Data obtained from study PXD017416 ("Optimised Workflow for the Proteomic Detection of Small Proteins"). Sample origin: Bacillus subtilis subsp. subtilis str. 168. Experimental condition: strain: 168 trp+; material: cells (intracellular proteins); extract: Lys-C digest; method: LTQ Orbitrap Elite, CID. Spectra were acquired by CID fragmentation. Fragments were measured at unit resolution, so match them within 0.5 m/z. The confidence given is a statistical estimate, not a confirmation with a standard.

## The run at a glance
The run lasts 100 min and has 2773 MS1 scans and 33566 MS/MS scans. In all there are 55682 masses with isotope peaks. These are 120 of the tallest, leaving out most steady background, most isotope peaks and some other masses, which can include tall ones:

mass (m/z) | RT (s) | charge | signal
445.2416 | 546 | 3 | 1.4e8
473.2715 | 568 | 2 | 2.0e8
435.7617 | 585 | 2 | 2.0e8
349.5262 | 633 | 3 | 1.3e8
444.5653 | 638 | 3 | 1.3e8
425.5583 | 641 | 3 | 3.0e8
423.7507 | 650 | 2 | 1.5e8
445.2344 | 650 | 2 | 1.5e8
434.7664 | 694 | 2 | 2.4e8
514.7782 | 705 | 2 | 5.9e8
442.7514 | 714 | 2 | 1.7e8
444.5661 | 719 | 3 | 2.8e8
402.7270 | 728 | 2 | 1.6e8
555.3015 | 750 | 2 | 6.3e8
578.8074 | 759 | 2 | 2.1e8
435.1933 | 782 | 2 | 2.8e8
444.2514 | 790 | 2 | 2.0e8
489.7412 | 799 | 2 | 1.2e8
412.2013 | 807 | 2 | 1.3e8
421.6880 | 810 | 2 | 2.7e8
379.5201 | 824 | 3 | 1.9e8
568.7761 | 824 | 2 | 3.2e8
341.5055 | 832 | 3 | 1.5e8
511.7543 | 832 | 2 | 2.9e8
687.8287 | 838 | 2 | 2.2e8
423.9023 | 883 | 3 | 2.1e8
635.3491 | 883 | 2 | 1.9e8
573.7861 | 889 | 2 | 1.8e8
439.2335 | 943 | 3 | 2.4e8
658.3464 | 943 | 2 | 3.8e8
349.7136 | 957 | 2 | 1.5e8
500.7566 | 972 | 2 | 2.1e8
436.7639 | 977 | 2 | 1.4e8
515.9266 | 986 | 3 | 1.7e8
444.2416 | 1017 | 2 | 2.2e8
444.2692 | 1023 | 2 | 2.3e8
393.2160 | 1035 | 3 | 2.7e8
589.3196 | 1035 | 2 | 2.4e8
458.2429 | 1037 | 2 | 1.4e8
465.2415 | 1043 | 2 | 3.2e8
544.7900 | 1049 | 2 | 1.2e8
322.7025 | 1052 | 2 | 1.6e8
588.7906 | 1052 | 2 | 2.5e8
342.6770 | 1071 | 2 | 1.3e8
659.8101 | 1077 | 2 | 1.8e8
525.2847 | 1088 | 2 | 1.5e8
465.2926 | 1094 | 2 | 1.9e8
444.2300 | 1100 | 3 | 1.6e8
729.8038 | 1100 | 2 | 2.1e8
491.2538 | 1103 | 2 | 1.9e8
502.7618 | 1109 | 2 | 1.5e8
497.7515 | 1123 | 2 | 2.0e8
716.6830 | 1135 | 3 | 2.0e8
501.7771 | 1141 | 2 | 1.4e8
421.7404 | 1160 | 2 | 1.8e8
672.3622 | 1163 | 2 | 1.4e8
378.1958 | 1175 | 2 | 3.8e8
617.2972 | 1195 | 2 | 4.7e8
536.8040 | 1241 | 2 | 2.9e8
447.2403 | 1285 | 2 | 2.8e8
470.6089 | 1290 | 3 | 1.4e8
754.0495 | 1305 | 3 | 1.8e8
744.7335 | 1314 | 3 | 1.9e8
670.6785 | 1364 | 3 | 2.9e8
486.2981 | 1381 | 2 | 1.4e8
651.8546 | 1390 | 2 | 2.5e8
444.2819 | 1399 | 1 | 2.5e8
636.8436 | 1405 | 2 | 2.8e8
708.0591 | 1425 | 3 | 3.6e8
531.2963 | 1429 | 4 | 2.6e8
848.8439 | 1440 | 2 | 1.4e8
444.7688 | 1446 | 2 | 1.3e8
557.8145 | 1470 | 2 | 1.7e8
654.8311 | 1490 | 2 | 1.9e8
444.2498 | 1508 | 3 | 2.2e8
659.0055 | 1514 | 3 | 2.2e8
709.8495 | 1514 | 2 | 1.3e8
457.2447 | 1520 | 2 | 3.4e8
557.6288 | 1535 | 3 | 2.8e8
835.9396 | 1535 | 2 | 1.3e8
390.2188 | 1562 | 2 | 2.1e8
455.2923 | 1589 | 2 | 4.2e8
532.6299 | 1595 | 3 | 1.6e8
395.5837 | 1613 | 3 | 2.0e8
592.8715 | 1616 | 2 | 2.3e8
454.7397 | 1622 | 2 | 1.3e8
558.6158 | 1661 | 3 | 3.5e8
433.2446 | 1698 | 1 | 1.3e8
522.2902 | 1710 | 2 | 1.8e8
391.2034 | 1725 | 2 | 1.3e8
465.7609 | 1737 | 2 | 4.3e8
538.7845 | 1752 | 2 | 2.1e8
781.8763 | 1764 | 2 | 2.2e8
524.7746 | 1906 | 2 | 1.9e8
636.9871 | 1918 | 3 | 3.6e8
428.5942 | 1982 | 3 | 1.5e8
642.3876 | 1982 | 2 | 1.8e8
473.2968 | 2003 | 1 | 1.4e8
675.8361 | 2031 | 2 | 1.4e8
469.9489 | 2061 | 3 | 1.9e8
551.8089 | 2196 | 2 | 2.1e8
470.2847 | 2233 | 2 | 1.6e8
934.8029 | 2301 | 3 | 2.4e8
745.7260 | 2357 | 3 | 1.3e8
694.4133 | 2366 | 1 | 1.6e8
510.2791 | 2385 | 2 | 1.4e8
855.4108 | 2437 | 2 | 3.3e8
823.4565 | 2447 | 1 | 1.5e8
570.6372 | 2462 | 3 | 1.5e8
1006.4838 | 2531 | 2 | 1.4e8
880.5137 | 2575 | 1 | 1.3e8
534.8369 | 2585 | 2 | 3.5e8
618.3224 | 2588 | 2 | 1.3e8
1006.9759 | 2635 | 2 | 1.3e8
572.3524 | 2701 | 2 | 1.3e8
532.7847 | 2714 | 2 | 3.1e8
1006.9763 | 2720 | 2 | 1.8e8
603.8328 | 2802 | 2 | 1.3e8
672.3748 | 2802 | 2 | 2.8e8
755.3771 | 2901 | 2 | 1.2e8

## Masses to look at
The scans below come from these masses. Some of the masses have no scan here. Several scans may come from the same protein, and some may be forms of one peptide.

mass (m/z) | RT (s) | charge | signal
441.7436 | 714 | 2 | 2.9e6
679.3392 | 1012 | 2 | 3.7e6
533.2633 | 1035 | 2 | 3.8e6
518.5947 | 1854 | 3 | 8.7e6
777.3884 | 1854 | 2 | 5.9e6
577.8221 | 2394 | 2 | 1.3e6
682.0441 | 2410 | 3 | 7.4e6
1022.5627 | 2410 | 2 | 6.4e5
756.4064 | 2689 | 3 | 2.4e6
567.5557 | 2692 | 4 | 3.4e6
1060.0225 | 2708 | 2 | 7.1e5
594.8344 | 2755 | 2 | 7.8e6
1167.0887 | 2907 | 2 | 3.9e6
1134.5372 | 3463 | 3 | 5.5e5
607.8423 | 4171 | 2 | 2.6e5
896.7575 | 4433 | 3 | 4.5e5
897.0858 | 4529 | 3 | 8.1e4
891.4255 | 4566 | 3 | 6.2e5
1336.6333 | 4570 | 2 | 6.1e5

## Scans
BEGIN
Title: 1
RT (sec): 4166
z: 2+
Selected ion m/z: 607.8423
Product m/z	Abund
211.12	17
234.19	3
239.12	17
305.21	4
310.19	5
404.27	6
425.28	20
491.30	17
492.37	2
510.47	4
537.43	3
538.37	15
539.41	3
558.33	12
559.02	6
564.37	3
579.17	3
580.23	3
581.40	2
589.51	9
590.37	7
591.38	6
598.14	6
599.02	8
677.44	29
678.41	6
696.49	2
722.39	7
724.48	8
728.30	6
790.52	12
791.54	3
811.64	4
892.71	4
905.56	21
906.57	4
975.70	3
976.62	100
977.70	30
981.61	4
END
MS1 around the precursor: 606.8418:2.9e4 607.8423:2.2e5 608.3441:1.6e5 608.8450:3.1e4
Rank 1: (+26)-VLADLWSVASK (75%)
Fragment annotation: 211.12 = a2, 234.19 = y2, 239.12 = b2, 305.21 = y3, 310.19 = b3, 404.27 = y4, 425.28 = b4, 491.30 = y5, 492.37 = y5+i, 510.47 = a5, 538.37 = b5, 539.41 = b5+i, 599.02 = prec-18(2+), 677.44 = y6, 678.41 = y6+i, 696.49 = a6, 724.48 = b6, 790.52 = y7, 791.54 = y7+i, 905.56 = y8, 906.57 = y8+i, 976.62 = y9, 977.70 = y9+i, 981.61 = b9

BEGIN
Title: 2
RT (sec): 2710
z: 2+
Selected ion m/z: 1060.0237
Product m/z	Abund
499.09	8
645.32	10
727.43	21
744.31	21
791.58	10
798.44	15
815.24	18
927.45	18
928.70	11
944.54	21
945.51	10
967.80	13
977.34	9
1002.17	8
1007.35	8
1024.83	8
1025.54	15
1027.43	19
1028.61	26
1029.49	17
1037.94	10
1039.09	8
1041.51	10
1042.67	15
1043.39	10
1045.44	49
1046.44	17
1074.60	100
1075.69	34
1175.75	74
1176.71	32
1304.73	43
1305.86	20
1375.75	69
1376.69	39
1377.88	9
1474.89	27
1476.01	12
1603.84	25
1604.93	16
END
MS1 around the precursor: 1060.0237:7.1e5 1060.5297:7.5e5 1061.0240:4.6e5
Rank 1: NAC(cam)GIEVAETPSVMGETLIK (90%)
Fragment annotation: 499.09 = b5-17, 645.32 = b6, 727.43 = b7-17, 744.31 = b7, 791.58 = y7, 798.44 = b8-17, 815.24 = b8, 927.45 = b9-17, 944.54 = b9, 945.51 = b9+i, 967.80 = y18(2+), 977.34 = y9, 1027.43 = b10-18, 1028.61 = b10-17, 1029.49 = b10-17+i, 1045.44 = b10, 1046.44 = b10+i, 1074.60 = y10, 1075.69 = y10+i, 1175.75 = y11, 1176.71 = y11+i, 1304.73 = y12, 1305.86 = y12+i, 1375.75 = y13, 1376.69 = y13+i, 1474.89 = y14, 1476.01 = y14+i, 1603.84 = y15, 1604.93 = y15+i

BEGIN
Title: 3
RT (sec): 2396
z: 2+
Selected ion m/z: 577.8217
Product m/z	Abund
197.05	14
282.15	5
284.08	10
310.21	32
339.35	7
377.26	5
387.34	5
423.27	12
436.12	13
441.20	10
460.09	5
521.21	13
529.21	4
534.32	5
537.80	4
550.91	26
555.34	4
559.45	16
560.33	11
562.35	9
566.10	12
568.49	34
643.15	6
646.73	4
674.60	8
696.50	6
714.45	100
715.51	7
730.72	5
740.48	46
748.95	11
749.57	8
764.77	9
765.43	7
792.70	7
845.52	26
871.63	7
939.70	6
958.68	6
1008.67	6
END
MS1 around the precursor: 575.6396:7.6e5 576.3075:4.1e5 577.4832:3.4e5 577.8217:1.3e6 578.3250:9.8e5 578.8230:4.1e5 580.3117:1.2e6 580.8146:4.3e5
Rank 1: (+26)-IGIMPGYIHK (60%)
Fragment annotation: 197.05 = b2, 282.15 = a3, 284.08 = y2, 310.21 = b3, 423.27 = b4-18 or y7(2+), 441.20 = b4, 568.49 = prec-18(2+), 714.45 = y6, 715.51 = y6+i, 740.48 = b7-18, 845.52 = y7, 871.63 = b8, 958.68 = y8, 1008.67 = b9

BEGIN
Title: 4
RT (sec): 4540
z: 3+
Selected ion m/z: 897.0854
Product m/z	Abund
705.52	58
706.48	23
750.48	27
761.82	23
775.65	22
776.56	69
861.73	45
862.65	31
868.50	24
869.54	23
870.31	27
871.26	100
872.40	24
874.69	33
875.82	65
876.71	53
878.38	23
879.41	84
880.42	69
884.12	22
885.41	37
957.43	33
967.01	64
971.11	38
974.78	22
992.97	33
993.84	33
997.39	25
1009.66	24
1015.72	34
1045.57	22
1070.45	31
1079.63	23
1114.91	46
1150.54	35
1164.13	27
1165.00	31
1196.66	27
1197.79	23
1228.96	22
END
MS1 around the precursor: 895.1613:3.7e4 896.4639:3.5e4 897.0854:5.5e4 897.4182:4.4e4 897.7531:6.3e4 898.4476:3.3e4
Rank 1: GM(ox)SQ(deam)DTITDLATEIGSYLANEVESK (70%)
Fragment annotation: 705.52 = y6, 706.48 = y6+i, 750.48 = b7, 776.56 = y7, 992.97 = b19(2+), 1079.63 = b10, 1114.91 = b21(2+), 1164.13 = b22(2+), 1196.66 = y11, 1197.79 = y11+i, 1228.96 = b23(2+)

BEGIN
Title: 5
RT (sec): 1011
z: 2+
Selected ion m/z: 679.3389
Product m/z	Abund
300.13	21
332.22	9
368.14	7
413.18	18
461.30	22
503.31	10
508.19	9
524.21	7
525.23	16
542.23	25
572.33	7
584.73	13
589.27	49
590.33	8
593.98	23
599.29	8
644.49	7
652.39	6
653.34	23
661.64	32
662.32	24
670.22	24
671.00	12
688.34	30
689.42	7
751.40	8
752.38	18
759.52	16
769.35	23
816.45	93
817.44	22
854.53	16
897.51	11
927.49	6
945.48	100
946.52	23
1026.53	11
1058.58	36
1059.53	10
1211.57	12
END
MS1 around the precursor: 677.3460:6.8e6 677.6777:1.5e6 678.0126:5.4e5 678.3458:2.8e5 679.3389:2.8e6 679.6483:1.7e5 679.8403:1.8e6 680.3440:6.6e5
Rank 1: GNQIEGAVQEGQK (99%)
Fragment annotation: 300.13 = b3, 332.22 = y3, 413.18 = b4, 461.30 = y4, 524.21 = b5-18, 525.23 = b5-17, 542.23 = b5, 572.33 = y5-17, 589.27 = y5, 590.33 = y5+i, 593.98 = y11(2+), 599.29 = b6, 652.39 = b7-18, 653.34 = b7-17, 688.34 = y6, 689.42 = y6+i, 751.40 = b8-18, 752.38 = b8-17, 759.52 = y7, 769.35 = b8, 816.45 = y8, 817.44 = y8+i, 897.51 = b9, 927.49 = y9-18, 945.48 = y9, 946.52 = y9+i, 1026.53 = b10, 1058.58 = y10, 1059.53 = y10+i, 1211.57 = b12

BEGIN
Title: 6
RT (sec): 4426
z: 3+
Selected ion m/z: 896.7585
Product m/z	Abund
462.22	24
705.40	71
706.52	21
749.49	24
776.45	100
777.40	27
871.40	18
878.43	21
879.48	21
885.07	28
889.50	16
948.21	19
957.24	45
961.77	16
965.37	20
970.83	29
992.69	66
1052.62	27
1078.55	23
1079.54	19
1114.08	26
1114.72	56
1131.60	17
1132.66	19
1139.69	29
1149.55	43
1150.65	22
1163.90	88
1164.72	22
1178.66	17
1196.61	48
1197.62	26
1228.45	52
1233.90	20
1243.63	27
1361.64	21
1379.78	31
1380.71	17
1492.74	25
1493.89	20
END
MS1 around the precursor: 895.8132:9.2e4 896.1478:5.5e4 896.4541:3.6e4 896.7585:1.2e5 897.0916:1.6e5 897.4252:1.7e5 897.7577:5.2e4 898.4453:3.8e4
Rank 1: GM(ox)SQDTITDLATEIGSYLANEVESK (99%)
Fragment annotation: 462.22 = y4, 705.40 = y6, 706.52 = y6+i, 749.49 = b7, 776.45 = y7, 777.40 = y7+i, 889.50 = y8, 948.21 = b18-18(2+), 957.24 = b18(2+), 961.77 = y18-18(2+), 965.37 = b9, 970.83 = y18(2+), 992.69 = b19(2+), 1052.62 = y9, 1078.55 = b10, 1079.54 = b10+i, 1114.08 = b21(2+), 1131.60 = b11-18, 1139.69 = y10, 1149.55 = b11, 1150.65 = b11+i, 1163.90 = b22(2+), 1178.66 = y11-18, 1196.61 = y11, 1197.62 = y11+i, 1228.45 = b23(2+), 1233.90 = y23-18(2+), 1361.64 = b13-18, 1379.78 = b13, 1380.71 = b13+i, 1492.74 = b14, 1493.89 = b14+i

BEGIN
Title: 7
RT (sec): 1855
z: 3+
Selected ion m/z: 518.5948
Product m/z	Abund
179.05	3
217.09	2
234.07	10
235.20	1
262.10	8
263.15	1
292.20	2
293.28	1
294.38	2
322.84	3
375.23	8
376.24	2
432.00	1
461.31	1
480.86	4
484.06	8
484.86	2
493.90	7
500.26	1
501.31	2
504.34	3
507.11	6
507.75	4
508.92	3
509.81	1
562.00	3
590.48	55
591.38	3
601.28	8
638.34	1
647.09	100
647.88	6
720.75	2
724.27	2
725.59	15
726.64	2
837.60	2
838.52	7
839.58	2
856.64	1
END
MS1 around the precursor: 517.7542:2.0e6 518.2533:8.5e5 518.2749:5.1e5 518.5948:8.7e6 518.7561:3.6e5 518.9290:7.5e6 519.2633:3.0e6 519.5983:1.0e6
Rank 1: NFLGDRLNYAQDK (99%)
Fragment annotation: 234.07 = a2, 262.10 = y2 or b2, 375.23 = b3, 376.24 = b3+i, 480.86 = y12(3+), 504.34 = y8(2+), 562.00 = y9(2+), 590.48 = y10(2+), 647.09 = y11(2+) or b11(2+)

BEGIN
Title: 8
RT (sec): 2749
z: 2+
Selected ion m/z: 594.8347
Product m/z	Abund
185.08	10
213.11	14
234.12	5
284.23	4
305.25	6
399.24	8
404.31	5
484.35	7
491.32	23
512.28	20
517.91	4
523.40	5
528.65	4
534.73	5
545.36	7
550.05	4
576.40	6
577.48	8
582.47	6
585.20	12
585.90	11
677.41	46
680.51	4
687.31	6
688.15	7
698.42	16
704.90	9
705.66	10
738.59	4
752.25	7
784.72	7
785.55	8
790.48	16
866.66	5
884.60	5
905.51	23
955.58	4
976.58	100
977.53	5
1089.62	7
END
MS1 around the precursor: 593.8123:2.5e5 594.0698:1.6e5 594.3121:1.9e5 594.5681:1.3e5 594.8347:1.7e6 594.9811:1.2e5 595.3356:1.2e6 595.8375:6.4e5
Rank 1: VLADLWSVASK (99%)
Fragment annotation: 185.08 = a2, 213.11 = b2, 234.12 = y2, 284.23 = b3, 305.25 = y3, 399.24 = b4, 404.31 = y4, 484.35 = a5, 491.32 = y5, 512.28 = b5, 545.36 = y10(2+), 585.90 = prec-18(2+), 677.41 = y6, 680.51 = b6-18, 698.42 = b6, 785.55 = b7, 790.48 = y7, 884.60 = b8, 905.51 = y8, 955.58 = b9, 976.58 = y9, 977.53 = y9+i, 1089.62 = y10

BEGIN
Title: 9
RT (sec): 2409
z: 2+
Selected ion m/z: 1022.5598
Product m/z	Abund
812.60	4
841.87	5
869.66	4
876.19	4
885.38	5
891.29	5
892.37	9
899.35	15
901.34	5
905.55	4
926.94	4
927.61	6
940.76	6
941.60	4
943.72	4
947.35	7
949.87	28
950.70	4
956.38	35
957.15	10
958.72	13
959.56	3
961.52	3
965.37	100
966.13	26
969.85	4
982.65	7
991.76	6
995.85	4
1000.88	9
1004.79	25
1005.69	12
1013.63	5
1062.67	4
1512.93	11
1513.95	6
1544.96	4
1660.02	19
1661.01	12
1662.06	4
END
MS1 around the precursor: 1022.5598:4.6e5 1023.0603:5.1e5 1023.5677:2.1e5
Rank 1: DTRVIVQGITGSTALFHTK (99%)
Fragment annotation: 812.60 = b7, 869.66 = b8, 899.35 = b17(2+), 943.72 = y9-18, 949.87 = b18(2+), 956.38 = y18-18(2+), 961.52 = y9, 965.37 = y18(2+), 982.65 = b9, 1013.63 = prec-18(2+), 1062.67 = y10, 1512.93 = b15, 1513.95 = b15+i, 1660.02 = b16, 1661.01 = b16+i

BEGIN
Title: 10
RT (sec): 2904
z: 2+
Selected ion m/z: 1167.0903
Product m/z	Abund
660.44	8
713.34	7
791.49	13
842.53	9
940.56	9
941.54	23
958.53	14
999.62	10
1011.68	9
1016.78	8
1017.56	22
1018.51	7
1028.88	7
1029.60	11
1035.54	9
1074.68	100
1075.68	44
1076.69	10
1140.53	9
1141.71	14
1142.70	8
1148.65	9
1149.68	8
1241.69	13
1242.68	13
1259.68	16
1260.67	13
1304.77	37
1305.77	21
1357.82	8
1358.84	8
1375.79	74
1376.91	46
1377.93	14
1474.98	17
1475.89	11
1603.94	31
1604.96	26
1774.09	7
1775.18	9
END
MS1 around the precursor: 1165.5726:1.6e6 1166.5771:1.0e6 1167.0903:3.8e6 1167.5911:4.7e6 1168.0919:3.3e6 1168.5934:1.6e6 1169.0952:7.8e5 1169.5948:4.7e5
Compared with scan 2, the neutral mass is about 214.13 Da heavier. Shared peaks include that scan's y7, y10, y12, y13, y14 and y15. Shifted by that mass: scan 2's b7 to 958.53 (b9 here), b8 to 1029.60 (b10 here), b10 to 1259.68 (b12 here).
Rank 1: TLNAC(cam)GIEVAETPSVMGETLIK (90%)
Fragment annotation: 660.44 = y6, 713.34 = b7-17, 791.49 = y7, 842.53 = b8-17, 940.56 = b9-18, 941.54 = b9-17, 958.53 = b9, 1011.68 = b10-18, 1029.60 = b10, 1074.68 = y10, 1075.68 = y10+i, 1140.53 = b11-18, 1241.69 = b12-18, 1259.68 = b12, 1260.67 = b12+i, 1304.77 = y12, 1305.77 = y12+i, 1357.82 = y13-18, 1375.79 = y13, 1376.91 = y13+i, 1474.98 = y14, 1475.89 = y14+i, 1603.94 = y15, 1604.96 = y15+i, 1774.09 = y17, 1775.18 = y17+i

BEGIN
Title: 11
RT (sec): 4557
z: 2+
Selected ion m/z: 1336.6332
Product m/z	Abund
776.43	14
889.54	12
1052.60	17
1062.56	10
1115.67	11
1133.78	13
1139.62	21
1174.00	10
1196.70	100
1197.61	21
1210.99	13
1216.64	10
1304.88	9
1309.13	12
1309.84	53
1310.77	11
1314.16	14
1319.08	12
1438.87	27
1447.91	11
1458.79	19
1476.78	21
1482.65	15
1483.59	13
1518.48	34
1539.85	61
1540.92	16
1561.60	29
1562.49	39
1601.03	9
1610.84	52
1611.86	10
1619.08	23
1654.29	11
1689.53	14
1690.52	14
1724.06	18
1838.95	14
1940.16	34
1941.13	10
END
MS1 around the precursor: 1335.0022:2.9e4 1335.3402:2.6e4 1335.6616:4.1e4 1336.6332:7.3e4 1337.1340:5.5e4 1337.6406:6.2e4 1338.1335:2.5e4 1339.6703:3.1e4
Relative to scan 6, the neutral mass is about 16.00 Da lighter. The peaks in common include scan 6's y7, y8, y9, y10 and y11. Shifted by that mass: that scan's b10 to 1062.56, b11 to 1133.78, b14 to 1476.78.
Rank 1: GMSQDTITDLATEIGSYLANEVESK (99%)
Fragment annotation: 776.43 = y7, 889.54 = y8, 1052.60 = y9, 1062.56 = b10, 1115.67 = b11-18, 1133.78 = b11, 1139.62 = y10, 1196.70 = y11, 1197.61 = y11+i, 1216.64 = b12-18, 1309.84 = y12, 1310.77 = y12+i, 1438.87 = y13, 1458.79 = b14-18, 1476.78 = b14, 1539.85 = y14, 1540.92 = y14+i, 1610.84 = y15, 1611.86 = y15+i, 1724.06 = y16, 1838.95 = y17, 1940.16 = y18, 1941.13 = y18+i

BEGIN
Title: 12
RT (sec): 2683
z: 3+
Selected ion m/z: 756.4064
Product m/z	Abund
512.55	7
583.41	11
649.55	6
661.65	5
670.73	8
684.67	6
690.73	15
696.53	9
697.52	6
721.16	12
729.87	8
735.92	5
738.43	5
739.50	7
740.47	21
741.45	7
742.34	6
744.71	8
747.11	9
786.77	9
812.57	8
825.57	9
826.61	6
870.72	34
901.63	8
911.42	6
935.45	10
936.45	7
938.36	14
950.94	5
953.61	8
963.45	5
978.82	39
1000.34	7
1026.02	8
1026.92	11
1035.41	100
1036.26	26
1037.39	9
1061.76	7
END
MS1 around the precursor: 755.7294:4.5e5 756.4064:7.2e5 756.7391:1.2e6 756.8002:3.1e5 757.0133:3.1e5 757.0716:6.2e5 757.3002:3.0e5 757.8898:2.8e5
Rank 1: VVLSEPRVYAEAQEIADHLK (99%)
Fragment annotation: 583.41 = y5, 690.73 = y18(3+), 696.53 = y6, 786.77 = b14(2+), 825.57 = y7, 826.61 = y7+i, 870.72 = y15(2+), 953.61 = y8, 978.82 = y17(2+), 1035.41 = y18(2+)

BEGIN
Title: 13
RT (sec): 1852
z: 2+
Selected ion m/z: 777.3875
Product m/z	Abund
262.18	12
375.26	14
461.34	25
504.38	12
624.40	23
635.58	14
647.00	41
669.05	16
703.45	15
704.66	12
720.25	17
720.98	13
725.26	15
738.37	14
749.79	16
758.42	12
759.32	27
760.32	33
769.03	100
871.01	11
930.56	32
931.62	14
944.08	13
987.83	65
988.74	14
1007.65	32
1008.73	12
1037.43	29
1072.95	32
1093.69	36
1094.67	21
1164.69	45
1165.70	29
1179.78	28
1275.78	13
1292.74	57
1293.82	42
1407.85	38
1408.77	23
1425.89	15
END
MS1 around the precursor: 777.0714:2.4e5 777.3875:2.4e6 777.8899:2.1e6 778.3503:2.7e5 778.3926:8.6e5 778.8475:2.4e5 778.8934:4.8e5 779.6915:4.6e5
Rank 1: NFLGDRLNYAQDK (99%)
Fragment annotation: 262.18 = b2 or y2, 375.26 = b3, 461.34 = y4, 504.38 = y8(2+), 624.40 = y5, 647.00 = y11(2+) or b11(2+), 703.45 = b6, 738.37 = y6, 930.56 = b8, 931.62 = b8+i, 1007.65 = y8, 1008.73 = y8+i, 1093.69 = b9, 1094.67 = b9+i, 1164.69 = b10, 1165.70 = b10+i, 1179.78 = y10, 1275.78 = y11-17 or b11-17, 1292.74 = y11, 1293.82 = y11+i, 1407.85 = b12, 1408.77 = b12+i

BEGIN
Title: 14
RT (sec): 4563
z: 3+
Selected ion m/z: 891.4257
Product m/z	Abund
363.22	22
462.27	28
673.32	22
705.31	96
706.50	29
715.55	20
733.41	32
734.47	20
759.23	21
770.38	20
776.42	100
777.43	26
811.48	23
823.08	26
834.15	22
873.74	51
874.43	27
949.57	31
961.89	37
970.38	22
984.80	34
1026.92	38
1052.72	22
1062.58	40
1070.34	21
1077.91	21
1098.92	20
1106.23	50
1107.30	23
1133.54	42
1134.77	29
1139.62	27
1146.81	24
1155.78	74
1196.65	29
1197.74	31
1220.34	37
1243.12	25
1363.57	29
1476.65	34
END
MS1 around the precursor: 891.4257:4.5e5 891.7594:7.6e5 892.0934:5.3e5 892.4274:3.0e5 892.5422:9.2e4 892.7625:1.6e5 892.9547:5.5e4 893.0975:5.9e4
Same neutral mass as scan 11, in a different charge state and at about the same time. Shared peaks include scan 11's b10, b11, b14, y7, y9, y10 and y11.
Rank 1: GMSQDTITDLATEIGSYLANEVESK (99%)
Fragment annotation: 363.22 = y3, 462.27 = y4, 673.32 = b13-18(2+), 705.31 = y6, 706.50 = y6+i, 733.41 = b7, 734.47 = b7+i, 770.38 = y14(2+), 776.42 = y7, 777.43 = y7+i, 970.38 = y18(2+), 984.80 = b19(2+), 1026.92 = y19(2+), 1052.72 = y9, 1062.58 = b10, 1077.91 = y20(2+), 1106.23 = b21(2+), 1133.54 = b11, 1139.62 = y10, 1146.81 = b22-18(2+), 1155.78 = b22(2+), 1196.65 = y11, 1220.34 = b23(2+), 1363.57 = b13, 1476.65 = b14

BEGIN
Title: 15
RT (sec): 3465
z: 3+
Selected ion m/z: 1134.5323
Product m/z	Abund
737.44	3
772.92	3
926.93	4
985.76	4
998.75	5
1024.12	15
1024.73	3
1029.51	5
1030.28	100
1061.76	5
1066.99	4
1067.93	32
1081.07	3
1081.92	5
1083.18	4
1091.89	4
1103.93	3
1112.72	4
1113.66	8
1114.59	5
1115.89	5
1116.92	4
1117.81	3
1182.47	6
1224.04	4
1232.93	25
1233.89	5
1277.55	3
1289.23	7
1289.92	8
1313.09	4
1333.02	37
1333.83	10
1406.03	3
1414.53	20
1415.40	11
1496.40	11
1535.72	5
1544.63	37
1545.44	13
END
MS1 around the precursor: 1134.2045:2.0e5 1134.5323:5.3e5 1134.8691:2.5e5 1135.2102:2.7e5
Rank 1: AELPYYSLTDYDTLTEVALEN(deam)GN(deam)IHSDDLK (60%)
Fragment annotation: 737.44 = b6, 1030.28 = y27(3+), 1067.93 = y28(3+), 1182.47 = y21(2+), 1232.93 = y22(2+), 1289.92 = y23(2+), 1333.02 = y24(2+), 1414.53 = y25(2+), 1496.40 = y26(2+), 1544.63 = y27(2+)

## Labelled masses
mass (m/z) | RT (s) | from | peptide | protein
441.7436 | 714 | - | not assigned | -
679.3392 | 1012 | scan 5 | GNQIEGAVQEGQK | pyrE
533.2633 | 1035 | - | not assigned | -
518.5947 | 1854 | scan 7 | NFLGDRLNYAQDK | ymfJ
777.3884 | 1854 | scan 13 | NFLGDRLNYAQDK | ymfJ
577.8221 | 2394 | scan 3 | (+26)-IGIMPGYIHK (uncertain) | sucD, if the peptide is right
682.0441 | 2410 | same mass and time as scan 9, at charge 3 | DTRVIVQGITGSTALFHTK | sucD
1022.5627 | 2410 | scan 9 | DTRVIVQGITGSTALFHTK | sucD
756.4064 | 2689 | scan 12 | VVLSEPRVYAEAQEIADHLK | sepF
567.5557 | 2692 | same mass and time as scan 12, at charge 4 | VVLSEPRVYAEAQEIADHLK | sepF
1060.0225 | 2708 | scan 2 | NAC(cam)GIEVAETPSVMGETLIK | sucD
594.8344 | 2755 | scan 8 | VLADLWSVASK | ymfJ
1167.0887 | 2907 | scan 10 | TLNAC(cam)GIEVAETPSVMGETLIK | sucD
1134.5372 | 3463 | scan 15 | AELPYYSLTDYDTLTEVALEN(deam)GN(deam)IHSDDLK (uncertain) | pyrE, if the peptide is right
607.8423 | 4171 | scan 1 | (+26)-VLADLWSVASK (uncertain) | ymfJ, if the peptide is right
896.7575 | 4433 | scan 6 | GM(ox)SQDTITDLATEIGSYLANEVESK | ymfJ
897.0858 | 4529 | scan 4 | GM(ox)SQ(deam)DTITDLATEIGSYLANEVESK (uncertain) | ymfJ, if the peptide is right
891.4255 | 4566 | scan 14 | GMSQDTITDLATEIGSYLANEVESK | ymfJ
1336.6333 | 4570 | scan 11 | GMSQDTITDLATEIGSYLANEVESK | ymfJ

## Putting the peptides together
- Scans 2, 9 and 10: 3 peptides of Succinate--CoA ligase [ADP-forming] subunit alpha (sucD, P80865). These scans cover residues 8-26 and 265-286 of its 300 residues. Scan 3 may belong here too.
- Scans 6, 7, 8, 11, 13 and 14: 3 peptides of Uncharacterized protein YmfJ (ymfJ, O31768). These scans cover residues 12-49 and 55-65 of its 85 residues. Scans 1 and 4 may belong here too.